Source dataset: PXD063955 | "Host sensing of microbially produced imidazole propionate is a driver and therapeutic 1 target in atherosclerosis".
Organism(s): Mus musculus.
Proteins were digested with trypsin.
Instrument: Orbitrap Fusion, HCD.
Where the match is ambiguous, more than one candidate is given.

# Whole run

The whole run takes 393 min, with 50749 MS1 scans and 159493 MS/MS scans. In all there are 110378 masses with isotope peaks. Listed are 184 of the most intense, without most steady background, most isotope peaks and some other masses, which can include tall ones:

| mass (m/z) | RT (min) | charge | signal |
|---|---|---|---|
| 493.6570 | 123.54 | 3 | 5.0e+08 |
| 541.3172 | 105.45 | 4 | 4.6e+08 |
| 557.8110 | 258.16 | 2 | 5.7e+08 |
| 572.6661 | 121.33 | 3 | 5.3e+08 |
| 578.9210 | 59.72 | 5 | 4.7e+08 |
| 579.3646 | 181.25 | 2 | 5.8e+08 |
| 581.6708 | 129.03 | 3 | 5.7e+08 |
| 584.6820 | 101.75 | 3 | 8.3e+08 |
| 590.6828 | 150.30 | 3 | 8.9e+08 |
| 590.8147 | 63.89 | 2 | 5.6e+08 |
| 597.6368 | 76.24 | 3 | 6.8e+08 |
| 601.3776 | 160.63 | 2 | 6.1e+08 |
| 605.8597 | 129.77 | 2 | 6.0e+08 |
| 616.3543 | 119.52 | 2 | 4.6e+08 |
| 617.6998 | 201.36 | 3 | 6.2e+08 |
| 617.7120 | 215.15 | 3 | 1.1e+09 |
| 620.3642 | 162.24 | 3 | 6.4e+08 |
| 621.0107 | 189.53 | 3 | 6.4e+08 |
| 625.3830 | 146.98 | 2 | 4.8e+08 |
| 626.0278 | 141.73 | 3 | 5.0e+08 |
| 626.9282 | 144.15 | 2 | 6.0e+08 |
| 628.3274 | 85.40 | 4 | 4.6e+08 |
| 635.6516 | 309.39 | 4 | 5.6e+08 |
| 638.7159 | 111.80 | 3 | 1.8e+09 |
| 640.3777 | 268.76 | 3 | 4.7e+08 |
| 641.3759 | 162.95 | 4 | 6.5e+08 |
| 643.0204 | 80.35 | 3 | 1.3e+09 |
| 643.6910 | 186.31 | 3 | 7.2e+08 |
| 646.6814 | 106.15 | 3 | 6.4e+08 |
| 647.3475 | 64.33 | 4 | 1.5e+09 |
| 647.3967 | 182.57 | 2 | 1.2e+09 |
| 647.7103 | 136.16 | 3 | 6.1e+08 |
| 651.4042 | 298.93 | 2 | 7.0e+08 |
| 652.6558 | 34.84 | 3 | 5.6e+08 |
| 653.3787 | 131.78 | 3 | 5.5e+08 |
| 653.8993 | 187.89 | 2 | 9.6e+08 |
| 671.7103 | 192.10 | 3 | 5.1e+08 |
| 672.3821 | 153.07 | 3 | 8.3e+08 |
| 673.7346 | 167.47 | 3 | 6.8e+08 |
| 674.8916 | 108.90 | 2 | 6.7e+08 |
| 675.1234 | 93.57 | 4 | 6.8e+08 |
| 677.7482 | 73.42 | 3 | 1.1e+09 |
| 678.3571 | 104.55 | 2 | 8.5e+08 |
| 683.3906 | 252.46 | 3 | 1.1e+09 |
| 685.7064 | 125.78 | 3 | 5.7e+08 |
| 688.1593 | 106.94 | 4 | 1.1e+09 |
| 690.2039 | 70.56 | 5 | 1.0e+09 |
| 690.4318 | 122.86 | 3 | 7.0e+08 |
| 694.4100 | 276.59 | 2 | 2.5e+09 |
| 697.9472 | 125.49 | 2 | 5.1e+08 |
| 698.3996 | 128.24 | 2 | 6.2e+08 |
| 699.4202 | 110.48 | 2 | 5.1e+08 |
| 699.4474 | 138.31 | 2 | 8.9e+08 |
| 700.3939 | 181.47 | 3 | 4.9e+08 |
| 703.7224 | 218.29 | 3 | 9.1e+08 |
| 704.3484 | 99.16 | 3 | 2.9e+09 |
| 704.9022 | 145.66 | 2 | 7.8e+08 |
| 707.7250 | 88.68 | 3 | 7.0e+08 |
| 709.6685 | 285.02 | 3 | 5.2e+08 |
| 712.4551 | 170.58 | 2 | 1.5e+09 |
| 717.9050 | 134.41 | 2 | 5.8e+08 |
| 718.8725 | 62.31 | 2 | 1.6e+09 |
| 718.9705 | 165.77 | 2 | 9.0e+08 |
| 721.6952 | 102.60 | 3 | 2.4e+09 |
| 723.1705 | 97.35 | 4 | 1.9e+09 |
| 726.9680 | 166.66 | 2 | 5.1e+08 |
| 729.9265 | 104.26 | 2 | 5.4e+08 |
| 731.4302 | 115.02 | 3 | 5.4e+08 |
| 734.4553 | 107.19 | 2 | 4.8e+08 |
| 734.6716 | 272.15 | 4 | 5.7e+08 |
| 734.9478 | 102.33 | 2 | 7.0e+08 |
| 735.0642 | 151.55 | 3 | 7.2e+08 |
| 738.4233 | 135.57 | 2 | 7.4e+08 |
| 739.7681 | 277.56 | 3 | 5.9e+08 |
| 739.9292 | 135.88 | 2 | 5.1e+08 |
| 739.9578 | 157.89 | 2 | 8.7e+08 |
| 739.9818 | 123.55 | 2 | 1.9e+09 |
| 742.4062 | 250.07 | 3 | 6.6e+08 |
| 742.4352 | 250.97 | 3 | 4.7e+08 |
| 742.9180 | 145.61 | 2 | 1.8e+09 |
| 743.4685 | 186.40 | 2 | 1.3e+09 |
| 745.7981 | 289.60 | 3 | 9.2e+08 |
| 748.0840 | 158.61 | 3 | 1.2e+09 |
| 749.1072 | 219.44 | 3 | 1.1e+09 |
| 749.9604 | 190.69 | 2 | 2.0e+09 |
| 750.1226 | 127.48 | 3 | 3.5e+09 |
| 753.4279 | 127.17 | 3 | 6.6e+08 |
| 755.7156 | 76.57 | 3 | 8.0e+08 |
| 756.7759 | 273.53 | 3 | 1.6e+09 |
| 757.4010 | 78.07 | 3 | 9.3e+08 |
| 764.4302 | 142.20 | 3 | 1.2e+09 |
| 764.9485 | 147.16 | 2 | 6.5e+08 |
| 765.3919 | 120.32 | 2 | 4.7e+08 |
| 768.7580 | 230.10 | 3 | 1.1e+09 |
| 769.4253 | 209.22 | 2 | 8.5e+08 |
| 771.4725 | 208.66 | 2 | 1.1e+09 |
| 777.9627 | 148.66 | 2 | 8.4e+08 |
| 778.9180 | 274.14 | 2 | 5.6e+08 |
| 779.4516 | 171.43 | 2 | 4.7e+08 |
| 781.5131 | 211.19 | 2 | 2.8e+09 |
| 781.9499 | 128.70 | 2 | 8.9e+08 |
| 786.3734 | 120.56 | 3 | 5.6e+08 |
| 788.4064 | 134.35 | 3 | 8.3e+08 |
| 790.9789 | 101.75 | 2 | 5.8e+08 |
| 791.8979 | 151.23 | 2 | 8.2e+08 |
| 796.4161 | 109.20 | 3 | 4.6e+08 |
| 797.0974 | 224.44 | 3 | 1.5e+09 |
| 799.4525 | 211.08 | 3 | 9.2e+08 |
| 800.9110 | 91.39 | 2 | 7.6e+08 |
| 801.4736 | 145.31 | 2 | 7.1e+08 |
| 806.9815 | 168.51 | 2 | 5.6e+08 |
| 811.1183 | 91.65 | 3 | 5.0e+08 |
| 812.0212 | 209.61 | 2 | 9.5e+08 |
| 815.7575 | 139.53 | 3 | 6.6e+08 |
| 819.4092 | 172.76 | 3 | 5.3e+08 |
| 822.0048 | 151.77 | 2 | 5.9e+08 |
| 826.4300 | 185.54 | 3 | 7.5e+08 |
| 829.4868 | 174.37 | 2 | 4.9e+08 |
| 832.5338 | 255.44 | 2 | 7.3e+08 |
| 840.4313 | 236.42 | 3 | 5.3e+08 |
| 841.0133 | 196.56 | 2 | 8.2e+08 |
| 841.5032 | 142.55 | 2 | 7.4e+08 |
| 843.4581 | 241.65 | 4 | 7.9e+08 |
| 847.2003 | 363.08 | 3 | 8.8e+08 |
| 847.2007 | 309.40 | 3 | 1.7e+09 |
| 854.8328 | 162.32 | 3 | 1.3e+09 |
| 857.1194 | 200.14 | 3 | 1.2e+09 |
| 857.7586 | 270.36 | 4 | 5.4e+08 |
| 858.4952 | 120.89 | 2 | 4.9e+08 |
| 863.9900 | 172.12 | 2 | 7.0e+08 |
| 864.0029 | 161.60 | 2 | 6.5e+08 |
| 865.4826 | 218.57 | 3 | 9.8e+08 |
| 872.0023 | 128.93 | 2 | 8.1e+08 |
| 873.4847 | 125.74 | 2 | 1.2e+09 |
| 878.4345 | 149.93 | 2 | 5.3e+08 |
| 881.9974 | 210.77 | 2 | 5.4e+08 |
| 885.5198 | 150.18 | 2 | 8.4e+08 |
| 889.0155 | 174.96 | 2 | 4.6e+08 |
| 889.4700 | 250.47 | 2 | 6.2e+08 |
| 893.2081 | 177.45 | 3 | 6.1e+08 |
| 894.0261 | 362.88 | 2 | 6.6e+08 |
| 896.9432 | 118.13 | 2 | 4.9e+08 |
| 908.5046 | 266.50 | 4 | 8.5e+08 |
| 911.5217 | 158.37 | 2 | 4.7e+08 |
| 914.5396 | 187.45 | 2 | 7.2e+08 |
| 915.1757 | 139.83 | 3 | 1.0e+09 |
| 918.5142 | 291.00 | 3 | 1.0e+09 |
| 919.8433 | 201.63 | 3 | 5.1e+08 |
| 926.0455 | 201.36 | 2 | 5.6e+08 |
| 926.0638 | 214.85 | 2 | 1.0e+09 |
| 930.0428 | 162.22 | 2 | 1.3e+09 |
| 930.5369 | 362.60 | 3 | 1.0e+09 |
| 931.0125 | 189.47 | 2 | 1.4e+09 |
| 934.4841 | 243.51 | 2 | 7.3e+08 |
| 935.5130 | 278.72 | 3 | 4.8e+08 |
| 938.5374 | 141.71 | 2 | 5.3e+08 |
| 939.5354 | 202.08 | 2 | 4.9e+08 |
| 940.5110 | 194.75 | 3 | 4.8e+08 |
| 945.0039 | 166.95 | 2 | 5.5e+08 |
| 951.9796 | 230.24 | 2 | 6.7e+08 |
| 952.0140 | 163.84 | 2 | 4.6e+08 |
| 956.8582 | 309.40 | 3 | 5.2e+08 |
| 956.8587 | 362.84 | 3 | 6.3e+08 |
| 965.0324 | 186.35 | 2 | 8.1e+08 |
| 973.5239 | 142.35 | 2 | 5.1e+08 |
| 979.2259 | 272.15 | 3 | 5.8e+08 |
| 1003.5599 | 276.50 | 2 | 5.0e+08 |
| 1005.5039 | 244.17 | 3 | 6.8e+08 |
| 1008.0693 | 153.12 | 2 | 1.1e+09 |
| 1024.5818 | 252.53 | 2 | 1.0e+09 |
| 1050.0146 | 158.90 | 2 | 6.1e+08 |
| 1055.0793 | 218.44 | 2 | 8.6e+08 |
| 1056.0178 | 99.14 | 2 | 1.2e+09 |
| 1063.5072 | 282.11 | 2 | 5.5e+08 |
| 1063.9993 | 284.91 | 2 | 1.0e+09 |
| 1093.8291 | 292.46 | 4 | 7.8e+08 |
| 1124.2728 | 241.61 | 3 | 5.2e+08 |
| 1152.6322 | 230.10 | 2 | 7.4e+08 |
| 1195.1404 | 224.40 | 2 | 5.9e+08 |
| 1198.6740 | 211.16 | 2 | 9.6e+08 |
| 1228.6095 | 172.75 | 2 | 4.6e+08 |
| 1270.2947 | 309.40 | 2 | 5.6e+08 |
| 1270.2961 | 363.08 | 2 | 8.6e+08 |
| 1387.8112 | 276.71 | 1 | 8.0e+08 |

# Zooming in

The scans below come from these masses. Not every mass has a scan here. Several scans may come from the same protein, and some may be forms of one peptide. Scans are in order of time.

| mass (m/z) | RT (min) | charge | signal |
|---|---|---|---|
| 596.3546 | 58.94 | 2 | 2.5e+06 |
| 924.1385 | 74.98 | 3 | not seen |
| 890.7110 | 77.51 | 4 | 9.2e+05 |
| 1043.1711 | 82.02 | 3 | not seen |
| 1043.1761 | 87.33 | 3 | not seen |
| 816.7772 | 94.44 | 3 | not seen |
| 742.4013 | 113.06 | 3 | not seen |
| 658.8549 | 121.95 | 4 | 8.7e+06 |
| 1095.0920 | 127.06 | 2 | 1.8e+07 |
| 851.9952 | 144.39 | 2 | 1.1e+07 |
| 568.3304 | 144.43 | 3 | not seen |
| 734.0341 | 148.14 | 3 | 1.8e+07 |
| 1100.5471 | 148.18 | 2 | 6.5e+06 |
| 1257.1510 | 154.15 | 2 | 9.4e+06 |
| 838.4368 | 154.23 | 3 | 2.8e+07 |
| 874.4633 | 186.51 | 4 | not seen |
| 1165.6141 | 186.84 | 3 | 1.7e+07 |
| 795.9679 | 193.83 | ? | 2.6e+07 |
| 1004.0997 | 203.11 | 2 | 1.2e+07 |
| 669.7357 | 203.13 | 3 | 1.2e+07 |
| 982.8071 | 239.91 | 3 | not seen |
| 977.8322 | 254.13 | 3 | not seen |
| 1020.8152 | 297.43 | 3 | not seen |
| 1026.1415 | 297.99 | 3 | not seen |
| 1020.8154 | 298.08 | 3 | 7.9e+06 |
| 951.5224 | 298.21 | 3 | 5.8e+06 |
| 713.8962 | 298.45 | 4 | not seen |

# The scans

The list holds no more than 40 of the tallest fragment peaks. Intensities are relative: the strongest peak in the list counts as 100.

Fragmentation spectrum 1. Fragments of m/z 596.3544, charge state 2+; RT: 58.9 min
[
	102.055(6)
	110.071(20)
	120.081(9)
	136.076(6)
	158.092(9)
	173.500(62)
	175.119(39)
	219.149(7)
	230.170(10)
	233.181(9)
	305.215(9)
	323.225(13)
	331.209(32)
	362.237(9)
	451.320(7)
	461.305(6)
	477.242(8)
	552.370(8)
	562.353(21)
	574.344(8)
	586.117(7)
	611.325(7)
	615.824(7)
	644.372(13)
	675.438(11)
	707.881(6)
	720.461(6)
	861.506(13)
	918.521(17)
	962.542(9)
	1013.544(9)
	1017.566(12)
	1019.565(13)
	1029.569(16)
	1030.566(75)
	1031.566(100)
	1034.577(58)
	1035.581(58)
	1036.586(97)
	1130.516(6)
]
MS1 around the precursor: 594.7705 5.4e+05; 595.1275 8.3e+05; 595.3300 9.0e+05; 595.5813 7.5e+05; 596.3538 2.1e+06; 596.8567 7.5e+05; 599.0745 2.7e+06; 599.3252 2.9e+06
Top hit: [TMTpro]-GVTIGEGVR
Conf.: 99%
Matched peaks:
* 102.055 = immonium E
* 158.092 = y1-NH3
* 175.119 = y1
* 305.215 = cleaved tag
* 331.209 = y3
* 362.237 = b1
* 461.305 = b2
* 562.353 = b3
* 675.438 = b4
* 861.506 = b6
* 918.521 = b7

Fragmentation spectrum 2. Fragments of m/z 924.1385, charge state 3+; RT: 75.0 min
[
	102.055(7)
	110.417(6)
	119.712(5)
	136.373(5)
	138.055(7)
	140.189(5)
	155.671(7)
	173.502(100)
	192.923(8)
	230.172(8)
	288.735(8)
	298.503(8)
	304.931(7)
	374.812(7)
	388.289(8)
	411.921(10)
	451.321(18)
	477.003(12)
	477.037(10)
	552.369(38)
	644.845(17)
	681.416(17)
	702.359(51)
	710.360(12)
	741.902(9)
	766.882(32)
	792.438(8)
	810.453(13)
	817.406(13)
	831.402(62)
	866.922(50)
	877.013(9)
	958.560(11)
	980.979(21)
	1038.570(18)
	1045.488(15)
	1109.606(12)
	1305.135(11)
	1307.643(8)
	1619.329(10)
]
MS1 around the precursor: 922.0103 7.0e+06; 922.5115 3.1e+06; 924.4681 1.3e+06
Top hit: [TMTpro]-ARPETVTNDDEEALDEETK[TMTpro]
Conf.: 99%
Matched peaks:
* 102.055 = immonium E
* 451.321 = y1
* 552.369 = y2
* 644.845 = b9²⁺
* 681.416 = y3
* 702.359 = b10²⁺
* 766.882 = b11²⁺
* 792.438 = y4-H2O
* 810.453 = y4
* 831.402 = b12²⁺
* 866.922 = b13²⁺
* 958.560 = b6
* 980.979 = b15²⁺
* 1038.570 = y6
* 1045.488 = b16²⁺
* 1109.606 = y7

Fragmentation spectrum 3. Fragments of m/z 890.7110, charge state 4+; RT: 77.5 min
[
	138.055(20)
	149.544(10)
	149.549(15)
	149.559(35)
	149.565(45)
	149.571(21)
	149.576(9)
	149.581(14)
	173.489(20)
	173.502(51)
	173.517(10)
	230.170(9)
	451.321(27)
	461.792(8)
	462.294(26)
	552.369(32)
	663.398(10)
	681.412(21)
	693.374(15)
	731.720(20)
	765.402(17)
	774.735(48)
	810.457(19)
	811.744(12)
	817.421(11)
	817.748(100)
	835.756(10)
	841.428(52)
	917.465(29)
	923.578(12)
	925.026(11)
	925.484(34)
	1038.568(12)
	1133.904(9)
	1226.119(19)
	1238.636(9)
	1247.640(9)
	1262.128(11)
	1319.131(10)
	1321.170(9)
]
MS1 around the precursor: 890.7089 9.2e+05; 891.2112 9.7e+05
Against scan 2, the neutral mass is about 789.42 Da heavier. Recurring here: that scan's y1, y2, y3, y4 and y6. Shifted by that mass, divided by the ion's charge: that scan's b12²⁺ to 1226.119 (b17²⁺ here).
Top hit: [TMTpro]-K[TMTpro]AN[Deamidated]GNARPETVTNDDEEALDEETK[TMTpro]
Conf.: 98%
Matched peaks:
* 451.321 = y1
* 462.294 = b3²⁺
* 552.369 = y2
* 663.398 = y3-H2O
* 681.412 = y3
* 693.374 = b14³⁺
* 731.720 = b15³⁺
* 774.735 = b16³⁺
* 810.457 = y4
* 817.748 = b17³⁺
* 841.428 = b18³⁺
* 917.465 = b20³⁺
* 923.578 = b3
* 925.026 = b12²⁺
* 925.484 = y5
* 1038.568 = y6
* 1226.119 = b17²⁺
* 1238.636 = y8
* 1319.131 = y21²⁺

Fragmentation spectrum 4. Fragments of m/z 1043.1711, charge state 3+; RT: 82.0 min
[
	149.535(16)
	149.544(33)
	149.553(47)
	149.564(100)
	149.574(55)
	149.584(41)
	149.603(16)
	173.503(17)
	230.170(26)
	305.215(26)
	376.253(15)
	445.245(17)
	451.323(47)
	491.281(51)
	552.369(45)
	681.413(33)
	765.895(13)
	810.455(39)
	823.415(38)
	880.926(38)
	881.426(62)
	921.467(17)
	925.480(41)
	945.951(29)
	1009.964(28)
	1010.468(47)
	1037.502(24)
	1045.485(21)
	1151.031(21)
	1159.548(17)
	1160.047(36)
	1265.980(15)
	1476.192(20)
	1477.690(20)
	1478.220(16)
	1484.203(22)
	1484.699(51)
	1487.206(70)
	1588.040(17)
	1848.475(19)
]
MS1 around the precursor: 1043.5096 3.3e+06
Relative to scan 3, this peptide measures about 432.32 Da lighter. The peaks in common include that scan's y1, y2, y3, y4 and y5. Moved by the same mass, divided by the ion's charge: scan 3's b17²⁺ to 1009.964 (b16²⁺ here).
Top hit: [TMTpro]-AN[Deamidated]GNARPETVTNDDEEALDEETK[TMTpro]
Conf.: 98%
Matched peaks:
* 305.215 = cleaved tag
* 376.253 = b1
* 445.245 = b6²⁺
* 451.323 = y1
* 491.281 = b2
* 552.369 = y2
* 681.413 = y3
* 765.895 = b12²⁺
* 810.455 = y4
* 823.415 = b13²⁺
* 880.926 = b14²⁺
* 881.426 = b14²⁺ 13C
* 925.480 = y5
* 1009.964 = b16²⁺
* 1010.468 = b16²⁺ 13C
* 1037.502 = p-NH3³⁺
* 1045.485 = b17²⁺
* 1151.031 = b19-NH3²⁺
* 1159.548 = b19²⁺
* 1160.047 = b19²⁺ 13C

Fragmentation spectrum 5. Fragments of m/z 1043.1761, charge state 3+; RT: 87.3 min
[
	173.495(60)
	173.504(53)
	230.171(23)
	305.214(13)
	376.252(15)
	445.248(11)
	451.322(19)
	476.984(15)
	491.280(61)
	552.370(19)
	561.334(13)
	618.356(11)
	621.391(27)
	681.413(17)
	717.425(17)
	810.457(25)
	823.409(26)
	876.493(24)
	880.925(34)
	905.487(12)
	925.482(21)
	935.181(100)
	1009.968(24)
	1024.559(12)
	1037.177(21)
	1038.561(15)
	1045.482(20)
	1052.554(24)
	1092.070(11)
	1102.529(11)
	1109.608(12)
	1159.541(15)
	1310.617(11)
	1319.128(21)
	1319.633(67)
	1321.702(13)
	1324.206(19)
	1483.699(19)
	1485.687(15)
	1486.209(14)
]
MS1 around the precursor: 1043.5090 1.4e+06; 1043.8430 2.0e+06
The same precursor as scan 4, but 5 min later. Recurring here: that scan's b16²⁺, b17²⁺, b19²⁺, y1, y2, y3, y4 and y5.
Top hit: [TMTpro]-AN[Deamidated]GNARPETVTNDDEEALDEETK[TMTpro]
Conf.: 99%
Matched peaks:
* 305.214 = cleaved tag
* 376.252 = b1
* 445.248 = b6²⁺
* 451.322 = y1
* 491.280 = b2
* 552.370 = y2
* 681.413 = y3
* 810.457 = y4
* 823.409 = b13²⁺
* 880.925 = b14²⁺
* 925.482 = y5
* 1009.968 = b16²⁺
* 1037.177 = p-H2O³⁺
* 1038.561 = y6
* 1045.482 = b17²⁺
* 1109.608 = y7
* 1159.541 = b19²⁺
* 1310.617 = y21-NH3²⁺
* 1319.128 = y21²⁺

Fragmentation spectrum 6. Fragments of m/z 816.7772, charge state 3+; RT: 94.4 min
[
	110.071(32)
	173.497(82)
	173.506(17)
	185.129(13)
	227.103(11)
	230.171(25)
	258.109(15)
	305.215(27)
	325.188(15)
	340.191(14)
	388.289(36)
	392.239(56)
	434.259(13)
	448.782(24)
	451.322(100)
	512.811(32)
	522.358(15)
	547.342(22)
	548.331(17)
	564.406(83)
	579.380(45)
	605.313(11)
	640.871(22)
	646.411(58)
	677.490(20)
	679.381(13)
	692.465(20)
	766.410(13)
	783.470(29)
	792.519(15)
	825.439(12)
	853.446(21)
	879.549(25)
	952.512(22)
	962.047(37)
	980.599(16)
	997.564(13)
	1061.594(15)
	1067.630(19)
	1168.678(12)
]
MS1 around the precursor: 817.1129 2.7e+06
Top hit: MK[TMTpro]DSSVQEATSTSDILK[TMTpro]
Conf.: 99%
Matched peaks:
* 305.215 = cleaved tag
* 340.191 = b3²⁺
* 451.322 = y1
* 564.406 = y2
* 605.313 = b8²⁺
* 677.490 = y3
* 679.381 = b3
* 766.410 = b4
* 792.519 = y4
* 853.446 = b5
* 879.549 = y5
* 952.512 = b6
* 980.599 = y6
* 1067.630 = y7
* 1168.678 = y8

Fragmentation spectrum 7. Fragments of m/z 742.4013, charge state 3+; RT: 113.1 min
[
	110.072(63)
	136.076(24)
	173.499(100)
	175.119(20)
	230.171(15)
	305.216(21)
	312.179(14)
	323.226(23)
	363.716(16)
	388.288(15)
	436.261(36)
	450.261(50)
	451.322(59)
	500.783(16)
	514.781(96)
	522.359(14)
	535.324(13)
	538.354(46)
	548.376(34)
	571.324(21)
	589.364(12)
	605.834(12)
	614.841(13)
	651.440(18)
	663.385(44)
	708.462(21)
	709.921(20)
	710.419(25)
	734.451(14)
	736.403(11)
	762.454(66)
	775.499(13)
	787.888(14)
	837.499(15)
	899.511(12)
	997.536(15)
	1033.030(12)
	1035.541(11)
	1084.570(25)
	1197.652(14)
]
Top hit: [TMTpro]-MVQVHELSC[Carbamidomethyl]EGISK[TMTpro]
Conf.: 99%
Matched peaks:
* 110.072 = immonium H
* 305.216 = cleaved tag
* 436.261 = b1
* 450.261 = b5²⁺
* 451.322 = y1
* 514.781 = b6²⁺
* 535.324 = b2
* 538.354 = y2
* 571.324 = b7²⁺
* 605.834 = b8-H2O²⁺
* 614.841 = b8²⁺
* 651.440 = y3
* 663.385 = b3
* 708.462 = y4
* 736.403 = p-H2O³⁺
* 762.454 = b4
* 787.888 = b11²⁺
* 837.499 = y5
* 899.511 = b5
* 997.536 = y6
* 1084.570 = y7
* 1197.652 = y8

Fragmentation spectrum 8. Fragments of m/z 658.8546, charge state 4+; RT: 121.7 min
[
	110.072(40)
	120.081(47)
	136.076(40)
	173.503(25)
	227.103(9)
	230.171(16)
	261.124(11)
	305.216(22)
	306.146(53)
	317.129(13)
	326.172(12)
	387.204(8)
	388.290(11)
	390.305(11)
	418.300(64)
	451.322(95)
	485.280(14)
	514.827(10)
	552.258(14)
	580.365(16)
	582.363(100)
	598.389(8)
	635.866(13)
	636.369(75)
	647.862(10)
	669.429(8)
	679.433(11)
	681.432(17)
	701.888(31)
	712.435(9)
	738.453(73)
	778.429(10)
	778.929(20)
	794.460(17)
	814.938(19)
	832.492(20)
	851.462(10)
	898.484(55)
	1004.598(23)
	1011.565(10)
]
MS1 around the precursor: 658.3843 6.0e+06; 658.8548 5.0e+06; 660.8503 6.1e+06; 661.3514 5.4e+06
Top hit: [TMTpro]-K[TMTpro]AGYQDMPEYENFK[TMTpro]
Conf.: 99%
Matched peaks:
* 120.081 = immonium F
* 136.076 = immonium Y
* 305.216 = cleaved tag
* 451.322 = y1
* 514.827 = b4²⁺
* 598.389 = y2
* 636.369 = b6²⁺
* 701.888 = b7²⁺
* 712.435 = y3
* 814.938 = b9²⁺

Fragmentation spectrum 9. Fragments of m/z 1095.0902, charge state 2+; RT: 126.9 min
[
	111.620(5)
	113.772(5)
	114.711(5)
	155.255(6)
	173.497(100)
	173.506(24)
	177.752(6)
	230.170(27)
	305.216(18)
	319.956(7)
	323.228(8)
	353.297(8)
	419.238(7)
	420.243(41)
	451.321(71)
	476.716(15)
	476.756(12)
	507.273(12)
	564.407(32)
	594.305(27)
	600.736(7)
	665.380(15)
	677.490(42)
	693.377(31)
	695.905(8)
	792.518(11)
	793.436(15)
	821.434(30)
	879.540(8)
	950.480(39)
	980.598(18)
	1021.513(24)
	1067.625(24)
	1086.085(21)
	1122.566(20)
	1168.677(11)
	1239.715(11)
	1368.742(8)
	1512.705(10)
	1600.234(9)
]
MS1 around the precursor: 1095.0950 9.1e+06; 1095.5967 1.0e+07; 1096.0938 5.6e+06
Against scan 6, this peptide measures about 259.14 Da lighter. Shared peaks include that scan's y1, y2, y3, y4, y5, y6, y7 and y8. Moved by the same mass: scan 6's b3 to 420.243 (b1 here), b4 to 507.273 (b2 here), b5 to 594.305 (b3 here), b6 to 693.377 (b4 here).
Top hit: [TMTpro]-DSSVQEATSTSDILK[TMTpro]
Conf.: 99%
Matched peaks:
* 305.216 = cleaved tag
* 420.243 = b1
* 451.321 = y1
* 507.273 = b2
* 564.407 = y2
* 594.305 = b3
* 665.380 = a4
* 677.490 = y3
* 693.377 = b4
* 792.518 = y4
* 793.436 = a5
* 821.434 = b5
* 879.540 = y5
* 950.480 = b6
* 980.598 = y6
* 1021.513 = b7
* 1067.625 = y7
* 1086.085 = p-H2O²⁺
* 1122.566 = b8
* 1168.677 = y8
* 1239.715 = y9
* 1512.705 = b12

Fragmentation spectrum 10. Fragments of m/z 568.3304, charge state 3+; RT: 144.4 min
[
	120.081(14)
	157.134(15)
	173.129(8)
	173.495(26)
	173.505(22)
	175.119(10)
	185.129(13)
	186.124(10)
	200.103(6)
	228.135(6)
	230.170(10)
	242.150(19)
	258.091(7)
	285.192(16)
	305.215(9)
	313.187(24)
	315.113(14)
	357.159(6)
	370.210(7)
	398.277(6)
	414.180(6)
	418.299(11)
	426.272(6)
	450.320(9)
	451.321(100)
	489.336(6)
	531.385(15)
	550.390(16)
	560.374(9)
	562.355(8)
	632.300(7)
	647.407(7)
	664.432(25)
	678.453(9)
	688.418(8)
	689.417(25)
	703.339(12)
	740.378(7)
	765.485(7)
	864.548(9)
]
Top hit: IAGAIGPC[Carbamidomethyl]VSLNVK[TMTpro]
Conf.: 99%
Matched peaks:
* 157.134 = a2
* 185.129 = b2
* 200.103 = AGA internal
* 228.135 = LN internal
* 242.150 = b3
* 258.091 = PC[Carbamidomethyl] internal
* 285.192 = a4
* 305.215 = cleaved tag
* 313.187 = b4
* 315.113 = GPC[Carbamidomethyl] internal
* 357.159 = PC[Carbamidomethyl]V internal
* 398.277 = a5
* 414.180 = GPC[Carbamidomethyl]V internal
* 426.272 = b5
* 451.321 = y1
* 550.390 = y2
* 647.407 = y3-NH3
* 664.432 = y3
* 740.378 = b8
* 864.548 = y5

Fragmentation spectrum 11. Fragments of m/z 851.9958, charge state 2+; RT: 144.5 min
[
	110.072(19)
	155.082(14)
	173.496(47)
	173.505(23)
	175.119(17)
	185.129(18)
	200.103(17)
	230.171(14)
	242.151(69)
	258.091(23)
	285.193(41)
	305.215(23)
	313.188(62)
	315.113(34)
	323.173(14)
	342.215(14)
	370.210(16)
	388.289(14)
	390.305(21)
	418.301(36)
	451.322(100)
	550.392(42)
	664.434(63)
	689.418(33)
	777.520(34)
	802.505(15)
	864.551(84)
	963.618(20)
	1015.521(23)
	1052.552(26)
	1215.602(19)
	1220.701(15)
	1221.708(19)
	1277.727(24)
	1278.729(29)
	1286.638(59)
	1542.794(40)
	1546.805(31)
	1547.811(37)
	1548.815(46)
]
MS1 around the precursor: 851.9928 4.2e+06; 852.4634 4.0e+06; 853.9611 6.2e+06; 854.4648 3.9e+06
Same neutral mass as scan 10, at another charge and at about the same time. Recurring here: scan 10's b2, b3, b4, y1, y2, y3 and y5.
Top hit: IAGAIGPC[Carbamidomethyl]VSLNVK[TMTpro]
Conf.: 99%
Matched peaks:
* 155.082 = GP internal
* 185.129 = b2
* 200.103 = AGA internal
* 242.151 = b3
* 258.091 = PC[Carbamidomethyl] internal
* 285.193 = a4
* 305.215 = cleaved tag
* 313.188 = b4
* 315.113 = GPC[Carbamidomethyl] internal
* 451.322 = y1
* 550.392 = y2
* 664.434 = y3
* 777.520 = y4
* 864.551 = y5
* 963.618 = y6
* 1220.701 = y8
* 1221.708 = y8 13C
* 1277.727 = y9
* 1278.729 = y9 13C

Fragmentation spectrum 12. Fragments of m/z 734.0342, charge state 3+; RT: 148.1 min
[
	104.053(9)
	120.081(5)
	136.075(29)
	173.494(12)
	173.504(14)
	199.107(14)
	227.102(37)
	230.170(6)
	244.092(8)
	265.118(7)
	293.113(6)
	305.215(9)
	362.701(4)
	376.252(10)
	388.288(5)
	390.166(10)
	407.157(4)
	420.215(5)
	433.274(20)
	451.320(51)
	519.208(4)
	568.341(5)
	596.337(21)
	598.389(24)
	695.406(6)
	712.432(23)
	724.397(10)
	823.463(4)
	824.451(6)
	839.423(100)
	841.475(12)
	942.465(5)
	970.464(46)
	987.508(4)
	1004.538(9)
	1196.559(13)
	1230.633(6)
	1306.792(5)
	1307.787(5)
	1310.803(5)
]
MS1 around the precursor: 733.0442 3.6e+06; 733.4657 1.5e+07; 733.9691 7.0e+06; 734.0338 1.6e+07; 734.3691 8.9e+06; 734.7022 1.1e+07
Against scan 8, the neutral mass is about 432.31 Da lighter. Recurring here: that scan's y1, y2 and y3.
Top hit: [TMTpro]-AGYQDMPEYENFK[TMTpro]
Conf.: 99%
Matched peaks:
* 104.053 = immonium M
* 120.081 = immonium F
* 136.075 = immonium Y
* 199.107 = PE-CO internal
* 227.102 = PE internal
* 244.092 = QD internal
* 265.118 = EY-CO internal
* 293.113 = EY internal
* 305.215 = cleaved tag
* 376.252 = b1
* 390.166 = PEY internal
* 407.157 = YQD internal
* 433.274 = b2
* 451.320 = y1
* 519.208 = PEYE internal
* 568.341 = a3
* 596.337 = b3
* 598.389 = y2
* 695.406 = y3-NH3
* 712.432 = y3
* 724.397 = b4
* 823.463 = y4-H2O
* 824.451 = y4-NH3
* 839.423 = b5
* 841.475 = y4
* 942.465 = a6
* 970.464 = b6
* 987.508 = y5-NH3
* 1004.538 = y5
* 1196.559 = b8
* 1230.633 = y7

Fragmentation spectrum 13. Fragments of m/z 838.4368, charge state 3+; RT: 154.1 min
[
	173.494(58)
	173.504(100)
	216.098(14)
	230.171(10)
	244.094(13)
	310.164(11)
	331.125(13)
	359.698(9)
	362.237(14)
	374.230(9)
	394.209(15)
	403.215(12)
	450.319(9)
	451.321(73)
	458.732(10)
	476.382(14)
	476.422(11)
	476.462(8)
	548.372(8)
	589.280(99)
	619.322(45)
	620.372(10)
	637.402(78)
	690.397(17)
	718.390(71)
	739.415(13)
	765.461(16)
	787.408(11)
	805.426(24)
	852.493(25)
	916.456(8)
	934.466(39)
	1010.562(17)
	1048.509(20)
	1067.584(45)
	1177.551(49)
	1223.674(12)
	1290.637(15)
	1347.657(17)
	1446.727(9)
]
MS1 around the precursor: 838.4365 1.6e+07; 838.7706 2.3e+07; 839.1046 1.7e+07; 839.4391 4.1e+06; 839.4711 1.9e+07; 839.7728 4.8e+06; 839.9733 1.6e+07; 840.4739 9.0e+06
Top hit: [TMTpro]-GPC[Carbamidomethyl]VSENELGVGGTSQWK[TMTpro]
Conf.: 99%
Matched peaks:
* 216.098 = SQ internal
* 244.094 = EN internal
* 331.125 = SEN internal
* 362.237 = b1
* 451.321 = y1
* 619.322 = b3
* 620.372 = y2-NH3
* 637.402 = y2
* 690.397 = a4
* 718.390 = b4
* 765.461 = y3
* 787.408 = b5-H2O
* 805.426 = b5
* 852.493 = y4
* 916.456 = b6-H2O
* 934.466 = b6
* 1010.562 = y6
* 1048.509 = b7
* 1067.584 = y7
* 1177.551 = b8
* 1223.674 = y9
* 1290.637 = b9
* 1347.657 = b10
* 1446.727 = b11

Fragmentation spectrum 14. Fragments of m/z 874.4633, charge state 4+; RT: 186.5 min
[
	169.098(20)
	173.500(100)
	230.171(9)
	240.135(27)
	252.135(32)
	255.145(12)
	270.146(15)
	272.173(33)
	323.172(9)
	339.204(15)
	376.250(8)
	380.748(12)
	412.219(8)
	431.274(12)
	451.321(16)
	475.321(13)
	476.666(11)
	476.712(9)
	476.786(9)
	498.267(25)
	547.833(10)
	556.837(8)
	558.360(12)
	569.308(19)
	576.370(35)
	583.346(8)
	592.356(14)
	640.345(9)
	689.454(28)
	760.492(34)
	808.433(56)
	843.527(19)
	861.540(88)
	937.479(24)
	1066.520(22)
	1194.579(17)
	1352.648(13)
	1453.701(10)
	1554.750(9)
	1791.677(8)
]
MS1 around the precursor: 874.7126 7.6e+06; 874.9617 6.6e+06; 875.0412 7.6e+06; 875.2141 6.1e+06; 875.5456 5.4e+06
Top hit: [TMTpro]-AVTIATPATAAPAAVSAATTTSAQEEPAAAPEPR
Conf.: 99%
Matched peaks:
* 169.098 = PA internal
* 240.135 = AAP internal
* 252.135 = ATP-H2O internal
* 255.145 = y2-NH3
* 270.146 = ATP internal
* 272.173 = y2
* 339.204 = PAAV internal
* 376.250 = b1
* 412.219 = PATAA internal
* 475.321 = b2
* 498.267 = y4
* 558.360 = b3-H2O
* 569.308 = y5
* 576.370 = b3
* 640.345 = y6
* 689.454 = b4
* 760.492 = b5
* 808.433 = y8
* 843.527 = b6-H2O
* 861.540 = b6
* 937.479 = y9
* 1066.520 = y10
* 1194.579 = y11
* 1352.648 = y13
* 1453.701 = y14
* 1554.750 = y15

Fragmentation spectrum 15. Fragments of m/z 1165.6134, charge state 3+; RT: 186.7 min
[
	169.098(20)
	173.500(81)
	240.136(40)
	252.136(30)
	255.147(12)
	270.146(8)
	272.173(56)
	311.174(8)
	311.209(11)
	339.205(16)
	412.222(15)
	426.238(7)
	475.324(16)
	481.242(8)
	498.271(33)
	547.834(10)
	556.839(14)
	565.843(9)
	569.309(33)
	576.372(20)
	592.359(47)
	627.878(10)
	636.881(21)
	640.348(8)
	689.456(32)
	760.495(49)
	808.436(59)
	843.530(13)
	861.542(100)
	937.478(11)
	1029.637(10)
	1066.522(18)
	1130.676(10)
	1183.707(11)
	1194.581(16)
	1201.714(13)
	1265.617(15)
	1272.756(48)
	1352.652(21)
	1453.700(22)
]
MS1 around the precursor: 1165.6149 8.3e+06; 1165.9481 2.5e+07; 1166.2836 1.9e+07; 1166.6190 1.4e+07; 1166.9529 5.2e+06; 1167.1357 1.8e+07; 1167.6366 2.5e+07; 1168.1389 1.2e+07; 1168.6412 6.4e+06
The same neutral mass as scan 14, at another charge and at about the same time. Recurring here: scan 14's y5, y6, y8, y9, y10, y11, y13 and y14.
Top hit: [TMTpro]-AVTIATPATAAPAAVSAATTTSAQEEPAAAPEPR
Conf.: 99%
Matched peaks:
* 169.098 = PA internal
* 240.136 = AAP internal
* 252.136 = ATP-H2O internal
* 255.147 = y2-NH3
* 270.146 = ATP internal
* 272.173 = y2
* 311.174 = AAPA internal
* 339.205 = PAAV internal
* 412.222 = PATAA internal
* 426.238 = PAAVS internal
* 475.324 = b2
* 481.242 = y4-NH3
* 498.271 = y4
* 569.309 = y5
* 576.372 = b3
* 640.348 = y6
* 689.456 = b4
* 760.495 = b5
* 808.436 = y8
* 843.530 = b6-H2O
* 861.542 = b6
* 937.478 = y9
* 1029.637 = b8
* 1066.522 = y10
* 1130.676 = b9
* 1183.707 = b10-H2O
* 1194.581 = y11
* 1201.714 = b10
* 1265.617 = y12
* 1272.756 = b11
* 1352.652 = y13
* 1453.700 = y14

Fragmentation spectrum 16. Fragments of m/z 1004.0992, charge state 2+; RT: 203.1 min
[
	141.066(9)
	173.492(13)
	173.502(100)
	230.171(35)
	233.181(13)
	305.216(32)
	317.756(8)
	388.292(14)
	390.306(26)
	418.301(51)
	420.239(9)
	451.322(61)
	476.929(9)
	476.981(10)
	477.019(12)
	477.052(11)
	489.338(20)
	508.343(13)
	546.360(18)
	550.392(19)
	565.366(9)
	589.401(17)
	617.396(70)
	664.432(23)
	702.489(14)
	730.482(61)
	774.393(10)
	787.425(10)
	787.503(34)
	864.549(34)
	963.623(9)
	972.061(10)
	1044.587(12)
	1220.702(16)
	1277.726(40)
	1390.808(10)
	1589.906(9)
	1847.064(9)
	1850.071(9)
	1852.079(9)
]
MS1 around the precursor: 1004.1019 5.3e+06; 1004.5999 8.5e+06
Against scan 11, this peptide measures about 304.21 Da heavier. Recurring here: that scan's y1, y2, y3, y5, y6, y8 and y9. Shifted by that mass: that scan's b2 to 489.338, b3 to 546.360, b4 to 617.396.
Top hit: [TMTpro]-IAGAIGPC[Carbamidomethyl]VSLNVK[TMTpro]
Conf.: 99%
Matched peaks:
* 305.216 = cleaved tag
* 390.306 = a1
* 418.301 = b1
* 451.322 = y1
* 489.338 = b2
* 546.360 = b3
* 550.392 = y2
* 589.401 = a4
* 617.396 = b4
* 664.432 = y3
* 702.489 = a5
* 730.482 = b5
* 787.503 = b6
* 864.549 = y5
* 963.623 = y6
* 1044.587 = b8
* 1220.702 = y8
* 1277.726 = y9
* 1390.808 = y10
* 1589.906 = y13

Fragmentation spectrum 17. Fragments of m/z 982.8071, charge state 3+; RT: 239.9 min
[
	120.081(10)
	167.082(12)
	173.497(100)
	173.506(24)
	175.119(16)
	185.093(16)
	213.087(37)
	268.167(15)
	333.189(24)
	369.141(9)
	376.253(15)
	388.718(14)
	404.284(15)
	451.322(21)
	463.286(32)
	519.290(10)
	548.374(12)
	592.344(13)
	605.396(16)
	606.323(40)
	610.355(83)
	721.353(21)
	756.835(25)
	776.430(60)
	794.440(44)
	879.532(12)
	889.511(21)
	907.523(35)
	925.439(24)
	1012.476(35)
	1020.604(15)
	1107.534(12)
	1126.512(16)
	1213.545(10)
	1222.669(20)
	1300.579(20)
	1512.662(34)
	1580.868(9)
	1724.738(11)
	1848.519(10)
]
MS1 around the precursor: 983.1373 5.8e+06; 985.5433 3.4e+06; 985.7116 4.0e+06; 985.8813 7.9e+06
Top hit: [TMTpro]-ASFPSILSDPDPDSSNSGFDSSVASR
Conf.: 99%
Matched peaks:
* 120.081 = immonium F
* 167.082 = PS-H2O internal
* 175.119 = y1
* 185.093 = PS internal
* 213.087 = DP internal
* 333.189 = y3
* 376.253 = b1
* 463.286 = b2
* 519.290 = y5
* 592.344 = b3-H2O
* 606.323 = y6
* 610.355 = b3
* 721.353 = y7
* 756.835 = y15²⁺
* 776.430 = b5-H2O
* 794.440 = b5
* 879.532 = a6
* 889.511 = b6-H2O
* 907.523 = b6
* 925.439 = y9
* 1012.476 = y10
* 1020.604 = b7
* 1126.512 = y11
* 1213.545 = y12
* 1222.669 = b9
* 1300.579 = y13
* 1512.662 = y15
* 1724.738 = y17

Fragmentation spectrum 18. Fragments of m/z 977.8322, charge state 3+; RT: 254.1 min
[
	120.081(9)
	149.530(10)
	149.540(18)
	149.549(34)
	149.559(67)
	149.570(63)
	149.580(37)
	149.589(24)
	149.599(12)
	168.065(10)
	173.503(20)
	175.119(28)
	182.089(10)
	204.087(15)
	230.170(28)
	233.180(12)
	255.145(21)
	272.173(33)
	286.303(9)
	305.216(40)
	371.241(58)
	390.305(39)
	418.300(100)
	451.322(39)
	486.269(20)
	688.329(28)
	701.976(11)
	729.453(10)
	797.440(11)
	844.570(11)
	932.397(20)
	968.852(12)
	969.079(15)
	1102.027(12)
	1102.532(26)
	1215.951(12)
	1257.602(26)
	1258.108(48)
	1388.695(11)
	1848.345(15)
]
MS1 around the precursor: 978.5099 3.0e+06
Top hit: [TMTpro]-LPVDSVFNK[TMTpro]FEDEDSDDVPR
Conf.: 90%
Matched peaks:
* 120.081 = immonium F
* 175.119 = y1
* 255.145 = y2-NH3
* 272.173 = y2
* 305.216 = cleaved tag
* 371.241 = y3
* 390.305 = a1
* 418.300 = b1
* 486.269 = y4
* 688.329 = y6
* 729.453 = b4
* 932.397 = y8
* 1102.027 = y16²⁺
* 1102.532 = y16²⁺ 13C
* 1257.602 = y19²⁺
* 1258.108 = y19²⁺ 13C

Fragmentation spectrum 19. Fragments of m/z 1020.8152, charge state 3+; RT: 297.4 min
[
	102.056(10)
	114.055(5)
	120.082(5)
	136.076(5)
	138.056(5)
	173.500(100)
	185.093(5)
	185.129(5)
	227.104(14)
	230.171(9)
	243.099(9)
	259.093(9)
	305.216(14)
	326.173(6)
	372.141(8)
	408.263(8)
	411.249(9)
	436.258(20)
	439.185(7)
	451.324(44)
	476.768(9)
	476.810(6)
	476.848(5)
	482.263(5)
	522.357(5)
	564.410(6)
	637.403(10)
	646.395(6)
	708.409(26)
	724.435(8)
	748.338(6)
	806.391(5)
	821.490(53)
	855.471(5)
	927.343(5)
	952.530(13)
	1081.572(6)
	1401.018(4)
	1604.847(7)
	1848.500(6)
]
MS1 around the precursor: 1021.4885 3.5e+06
Top hit: [Acetyl]-AEEPEPDLGVAEGSEDQALEMPSWK[TMTpro]
Conf.: 90%
Matched peaks:
* 102.056 = immonium E
* 114.055 = b1
* 243.099 = b2
* 305.216 = cleaved tag
* 326.173 = PDL internal
* 372.141 = b3
* 411.249 = y4²⁺
* 439.185 = PEPD internal
* 451.324 = y1
* 476.768 = y5²⁺
* 482.263 = PDLGV internal
* 637.403 = y2
* 724.435 = y3
* 821.490 = y4
* 952.530 = y5
* 1081.572 = y6

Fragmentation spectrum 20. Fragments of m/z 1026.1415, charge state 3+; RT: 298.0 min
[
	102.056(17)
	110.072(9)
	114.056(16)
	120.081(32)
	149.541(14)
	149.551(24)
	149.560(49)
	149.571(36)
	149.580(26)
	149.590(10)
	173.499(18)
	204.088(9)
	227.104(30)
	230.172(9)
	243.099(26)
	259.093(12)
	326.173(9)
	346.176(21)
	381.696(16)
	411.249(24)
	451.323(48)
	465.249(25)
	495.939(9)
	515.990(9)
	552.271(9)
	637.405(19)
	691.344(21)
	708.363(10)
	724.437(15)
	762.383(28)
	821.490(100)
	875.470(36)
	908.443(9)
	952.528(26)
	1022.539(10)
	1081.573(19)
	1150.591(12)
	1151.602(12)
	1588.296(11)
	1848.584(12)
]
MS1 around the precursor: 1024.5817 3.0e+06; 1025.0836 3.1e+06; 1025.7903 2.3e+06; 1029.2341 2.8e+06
Top hit: [Acetyl]-AEEP[Oxidation]EPDLGVAEGSEDQALEMPSWK[TMTpro]
Conf.: 35%
Not ruled out: [Acetyl]-AEEPEP[Oxidation]DLGVAEGSEDQALEMPSWK[TMTpro] (prob. 35%); [Acetyl]-AEEPEPDLGVAEGSEDQALEM[Oxidation]PSWK[TMTpro] (prob. 20%)
Localization is not certain.
Matched peaks for the first candidate:
* 102.056 = immonium E
* 114.056 = b1
* 243.099 = b2
* 326.173 = PDL internal
* 411.249 = y4²⁺
* 451.323 = y1
* 637.405 = y2
* 724.437 = y3
* 821.490 = y4
* 952.528 = y5
* 1081.573 = y6

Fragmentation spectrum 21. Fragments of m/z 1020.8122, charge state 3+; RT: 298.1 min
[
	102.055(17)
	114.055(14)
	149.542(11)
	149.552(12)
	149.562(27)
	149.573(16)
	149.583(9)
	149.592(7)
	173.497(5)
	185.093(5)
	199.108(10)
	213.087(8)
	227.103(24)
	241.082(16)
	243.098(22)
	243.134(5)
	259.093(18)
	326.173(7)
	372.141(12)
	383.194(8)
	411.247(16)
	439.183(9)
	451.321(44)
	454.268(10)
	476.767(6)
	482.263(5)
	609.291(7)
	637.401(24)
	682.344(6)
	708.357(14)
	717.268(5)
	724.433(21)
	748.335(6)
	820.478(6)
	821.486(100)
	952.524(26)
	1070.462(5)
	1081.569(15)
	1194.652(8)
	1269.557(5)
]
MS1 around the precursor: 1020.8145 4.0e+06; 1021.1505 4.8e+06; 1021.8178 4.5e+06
Same precursor as scan 19. The peaks in common include that scan's y1, y2, y3, y4, y4²⁺, y5, y5²⁺ and y6.
Top hit: [Acetyl]-AEEPEPDLGVAEGSEDQALEMPSWK[TMTpro]
Conf.: 90%
Matched peaks:
* 102.055 = immonium E
* 114.055 = b1
* 185.093 = PS internal
* 199.108 = EP-CO internal
* 213.087 = PD internal
* 227.103 = EP internal
* 241.082 = EE-H2O internal
* 243.098 = b2
* 243.134 = LE internal
* 259.093 = EE internal
* 326.173 = PDL internal
* 372.141 = b3
* 383.194 = PDLG internal
* 411.247 = y4²⁺
* 439.183 = PEPD internal
* 451.321 = y1
* 476.767 = y5²⁺
* 482.263 = PDLGV internal
* 609.291 = PEPDLG internal
* 637.401 = y2
* 724.433 = y3
* 821.486 = y4
* 952.524 = y5
* 1081.569 = y6
* 1194.652 = y7

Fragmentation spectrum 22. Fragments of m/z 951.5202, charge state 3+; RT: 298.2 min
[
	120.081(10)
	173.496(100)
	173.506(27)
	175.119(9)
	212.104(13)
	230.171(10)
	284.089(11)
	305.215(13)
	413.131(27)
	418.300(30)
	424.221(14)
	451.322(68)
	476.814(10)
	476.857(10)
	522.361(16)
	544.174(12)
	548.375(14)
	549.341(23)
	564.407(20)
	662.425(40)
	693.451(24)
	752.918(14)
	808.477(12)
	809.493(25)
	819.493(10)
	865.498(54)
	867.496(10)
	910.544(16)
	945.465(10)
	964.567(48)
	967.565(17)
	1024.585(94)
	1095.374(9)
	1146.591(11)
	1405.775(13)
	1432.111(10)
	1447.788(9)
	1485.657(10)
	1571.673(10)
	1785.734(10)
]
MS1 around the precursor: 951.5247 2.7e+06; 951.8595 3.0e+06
Top hit: [TMTpro]-IMLFTGGPPTQGPGMVVGDELK[TMTpro]
Conf.: 99%
Matched peaks:
* 120.081 = immonium F
* 212.104 = GGP internal
* 305.215 = cleaved tag
* 418.300 = b1
* 424.221 = PPTQ internal
* 451.322 = y1
* 549.341 = b2
* 564.407 = y2
* 662.425 = b3
* 693.451 = y3
* 808.477 = y4
* 809.493 = b4
* 865.498 = y5
* 910.544 = b5
* 964.567 = y6
* 967.565 = b6
* 1024.585 = b7
* 1405.775 = y11
* 1447.788 = b11

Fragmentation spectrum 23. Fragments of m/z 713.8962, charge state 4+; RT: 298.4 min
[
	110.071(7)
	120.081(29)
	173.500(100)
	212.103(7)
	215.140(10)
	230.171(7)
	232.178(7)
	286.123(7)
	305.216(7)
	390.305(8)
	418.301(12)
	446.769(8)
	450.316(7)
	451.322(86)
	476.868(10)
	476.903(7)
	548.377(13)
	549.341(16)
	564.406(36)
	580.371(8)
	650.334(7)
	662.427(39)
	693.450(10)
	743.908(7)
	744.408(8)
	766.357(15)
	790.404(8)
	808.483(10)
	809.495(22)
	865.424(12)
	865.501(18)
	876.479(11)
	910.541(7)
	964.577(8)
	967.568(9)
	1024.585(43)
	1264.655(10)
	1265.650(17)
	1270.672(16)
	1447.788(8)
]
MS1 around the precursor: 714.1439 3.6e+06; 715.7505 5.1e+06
The same neutral mass as scan 22, at another charge and at about the same time. The peaks in common include that scan's b7, b11, y1, y2, y3, y4, y5 and y6.
Top hit: [TMTpro]-IMLFTGGPPTQGPGMVVGDELK[TMTpro]
Conf.: 99%
Matched peaks:
* 120.081 = immonium F
* 212.103 = GGP internal
* 286.123 = PGM internal
* 305.216 = cleaved tag
* 390.305 = a1
* 418.301 = b1
* 451.322 = y1
* 549.341 = b2
* 564.406 = y2
* 662.427 = b3
* 693.450 = y3
* 808.483 = y4
* 809.495 = b4
* 865.501 = y5
* 910.541 = b5
* 964.577 = y6
* 967.568 = b6
* 1024.585 = b7
* 1447.788 = b11

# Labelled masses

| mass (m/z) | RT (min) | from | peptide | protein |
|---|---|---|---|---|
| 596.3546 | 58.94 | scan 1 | [TMTpro]-GVTIGEGVR | Gmppa |
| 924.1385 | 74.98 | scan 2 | [TMTpro]-ARPETVTNDDEEALDEETK[TMTpro] | Rbm25 |
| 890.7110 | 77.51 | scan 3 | [TMTpro]-K[TMTpro]AN[Deamidated]GNARPETVTNDDEEALDEETK[TMTpro] | Rbm25 |
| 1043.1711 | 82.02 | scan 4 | [TMTpro]-AN[Deamidated]GNARPETVTNDDEEALDEETK[TMTpro] | Rbm25 |
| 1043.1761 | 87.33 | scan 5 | [TMTpro]-AN[Deamidated]GNARPETVTNDDEEALDEETK[TMTpro] | Rbm25 |
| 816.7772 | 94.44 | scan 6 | MK[TMTpro]DSSVQEATSTSDILK[TMTpro] | Srrm1 |
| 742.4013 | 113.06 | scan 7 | [TMTpro]-MVQVHELSC[Carbamidomethyl]EGISK[TMTpro] | Sec23b |
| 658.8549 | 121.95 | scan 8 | [TMTpro]-K[TMTpro]AGYQDMPEYENFK[TMTpro] | Sec23b |
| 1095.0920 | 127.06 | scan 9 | [TMTpro]-DSSVQEATSTSDILK[TMTpro] | Srrm1 |
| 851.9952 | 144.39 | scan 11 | IAGAIGPC[Carbamidomethyl]VSLNVK[TMTpro] | Sec23b |
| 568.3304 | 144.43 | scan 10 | IAGAIGPC[Carbamidomethyl]VSLNVK[TMTpro] | Sec23b |
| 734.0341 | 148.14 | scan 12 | [TMTpro]-AGYQDMPEYENFK[TMTpro] | Sec23b |
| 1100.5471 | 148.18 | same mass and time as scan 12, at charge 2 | [TMTpro]-AGYQDMPEYENFK[TMTpro] | Sec23b |
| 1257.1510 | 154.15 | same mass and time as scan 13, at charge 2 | [TMTpro]-GPC[Carbamidomethyl]VSENELGVGGTSQWK[TMTpro] | Sec23b |
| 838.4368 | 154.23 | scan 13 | [TMTpro]-GPC[Carbamidomethyl]VSENELGVGGTSQWK[TMTpro] | Sec23b |
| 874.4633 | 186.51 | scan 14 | [TMTpro]-AVTIATPATAAPAAVSAATTTSAQEEPAAAPEPR | Srrm1 |
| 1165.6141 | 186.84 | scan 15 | [TMTpro]-AVTIATPATAAPAAVSAATTTSAQEEPAAAPEPR | Srrm1 |
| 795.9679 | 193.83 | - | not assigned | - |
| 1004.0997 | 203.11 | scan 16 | [TMTpro]-IAGAIGPC[Carbamidomethyl]VSLNVK[TMTpro] | Sec23b |
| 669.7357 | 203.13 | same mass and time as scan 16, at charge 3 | [TMTpro]-IAGAIGPC[Carbamidomethyl]VSLNVK[TMTpro] | Sec23b |
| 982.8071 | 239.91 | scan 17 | [TMTpro]-ASFPSILSDPDPDSSNSGFDSSVASR | Cnot11 |
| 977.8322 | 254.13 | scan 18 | [TMTpro]-LPVDSVFNK[TMTpro]FEDEDSDDVPR | Rbm25 |
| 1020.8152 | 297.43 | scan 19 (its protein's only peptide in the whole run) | [Acetyl]-AEEPEPDLGVAEGSEDQALEMPSWK[TMTpro] | Hebp2 (rests on one peptide) |
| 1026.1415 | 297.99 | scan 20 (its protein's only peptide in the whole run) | [Acetyl]-AEEP[Oxidation]EPDLGVAEGSEDQALEMPSWK[TMTpro] (site uncertain) | Hebp2 (rests on one peptide) |
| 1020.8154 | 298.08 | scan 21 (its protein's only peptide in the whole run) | [Acetyl]-AEEPEPDLGVAEGSEDQALEMPSWK[TMTpro] | Hebp2 (rests on one peptide) |
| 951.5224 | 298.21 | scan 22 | [TMTpro]-IMLFTGGPPTQGPGMVVGDELK[TMTpro] | Sec23b |
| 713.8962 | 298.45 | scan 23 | [TMTpro]-IMLFTGGPPTQGPGMVVGDELK[TMTpro] | Sec23b |

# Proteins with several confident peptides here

- Scans 2, 3, 4, 5 and 18: 4 peptides of RNA-binding protein 25 (Rbm25, B2RY56). These scans cover residues 177-200 and 684-703 of its 838 residues.
- Scans 6, 9, 14 and 15: 3 peptides of Serine/arginine repetitive matrix protein 1 (Srrm1, Q52KI8). These scans cover residues 230-246 and 877-910 of its 946 residues.
- Scans 7, 8, 10, 11, 12, 13, 16, 22 and 23: 6 peptides of Protein transport protein Sec23B (Sec23b, Q9D662). These scans cover residues 172-185, 288-309, 418-449 and 671-684 of its 767 residues.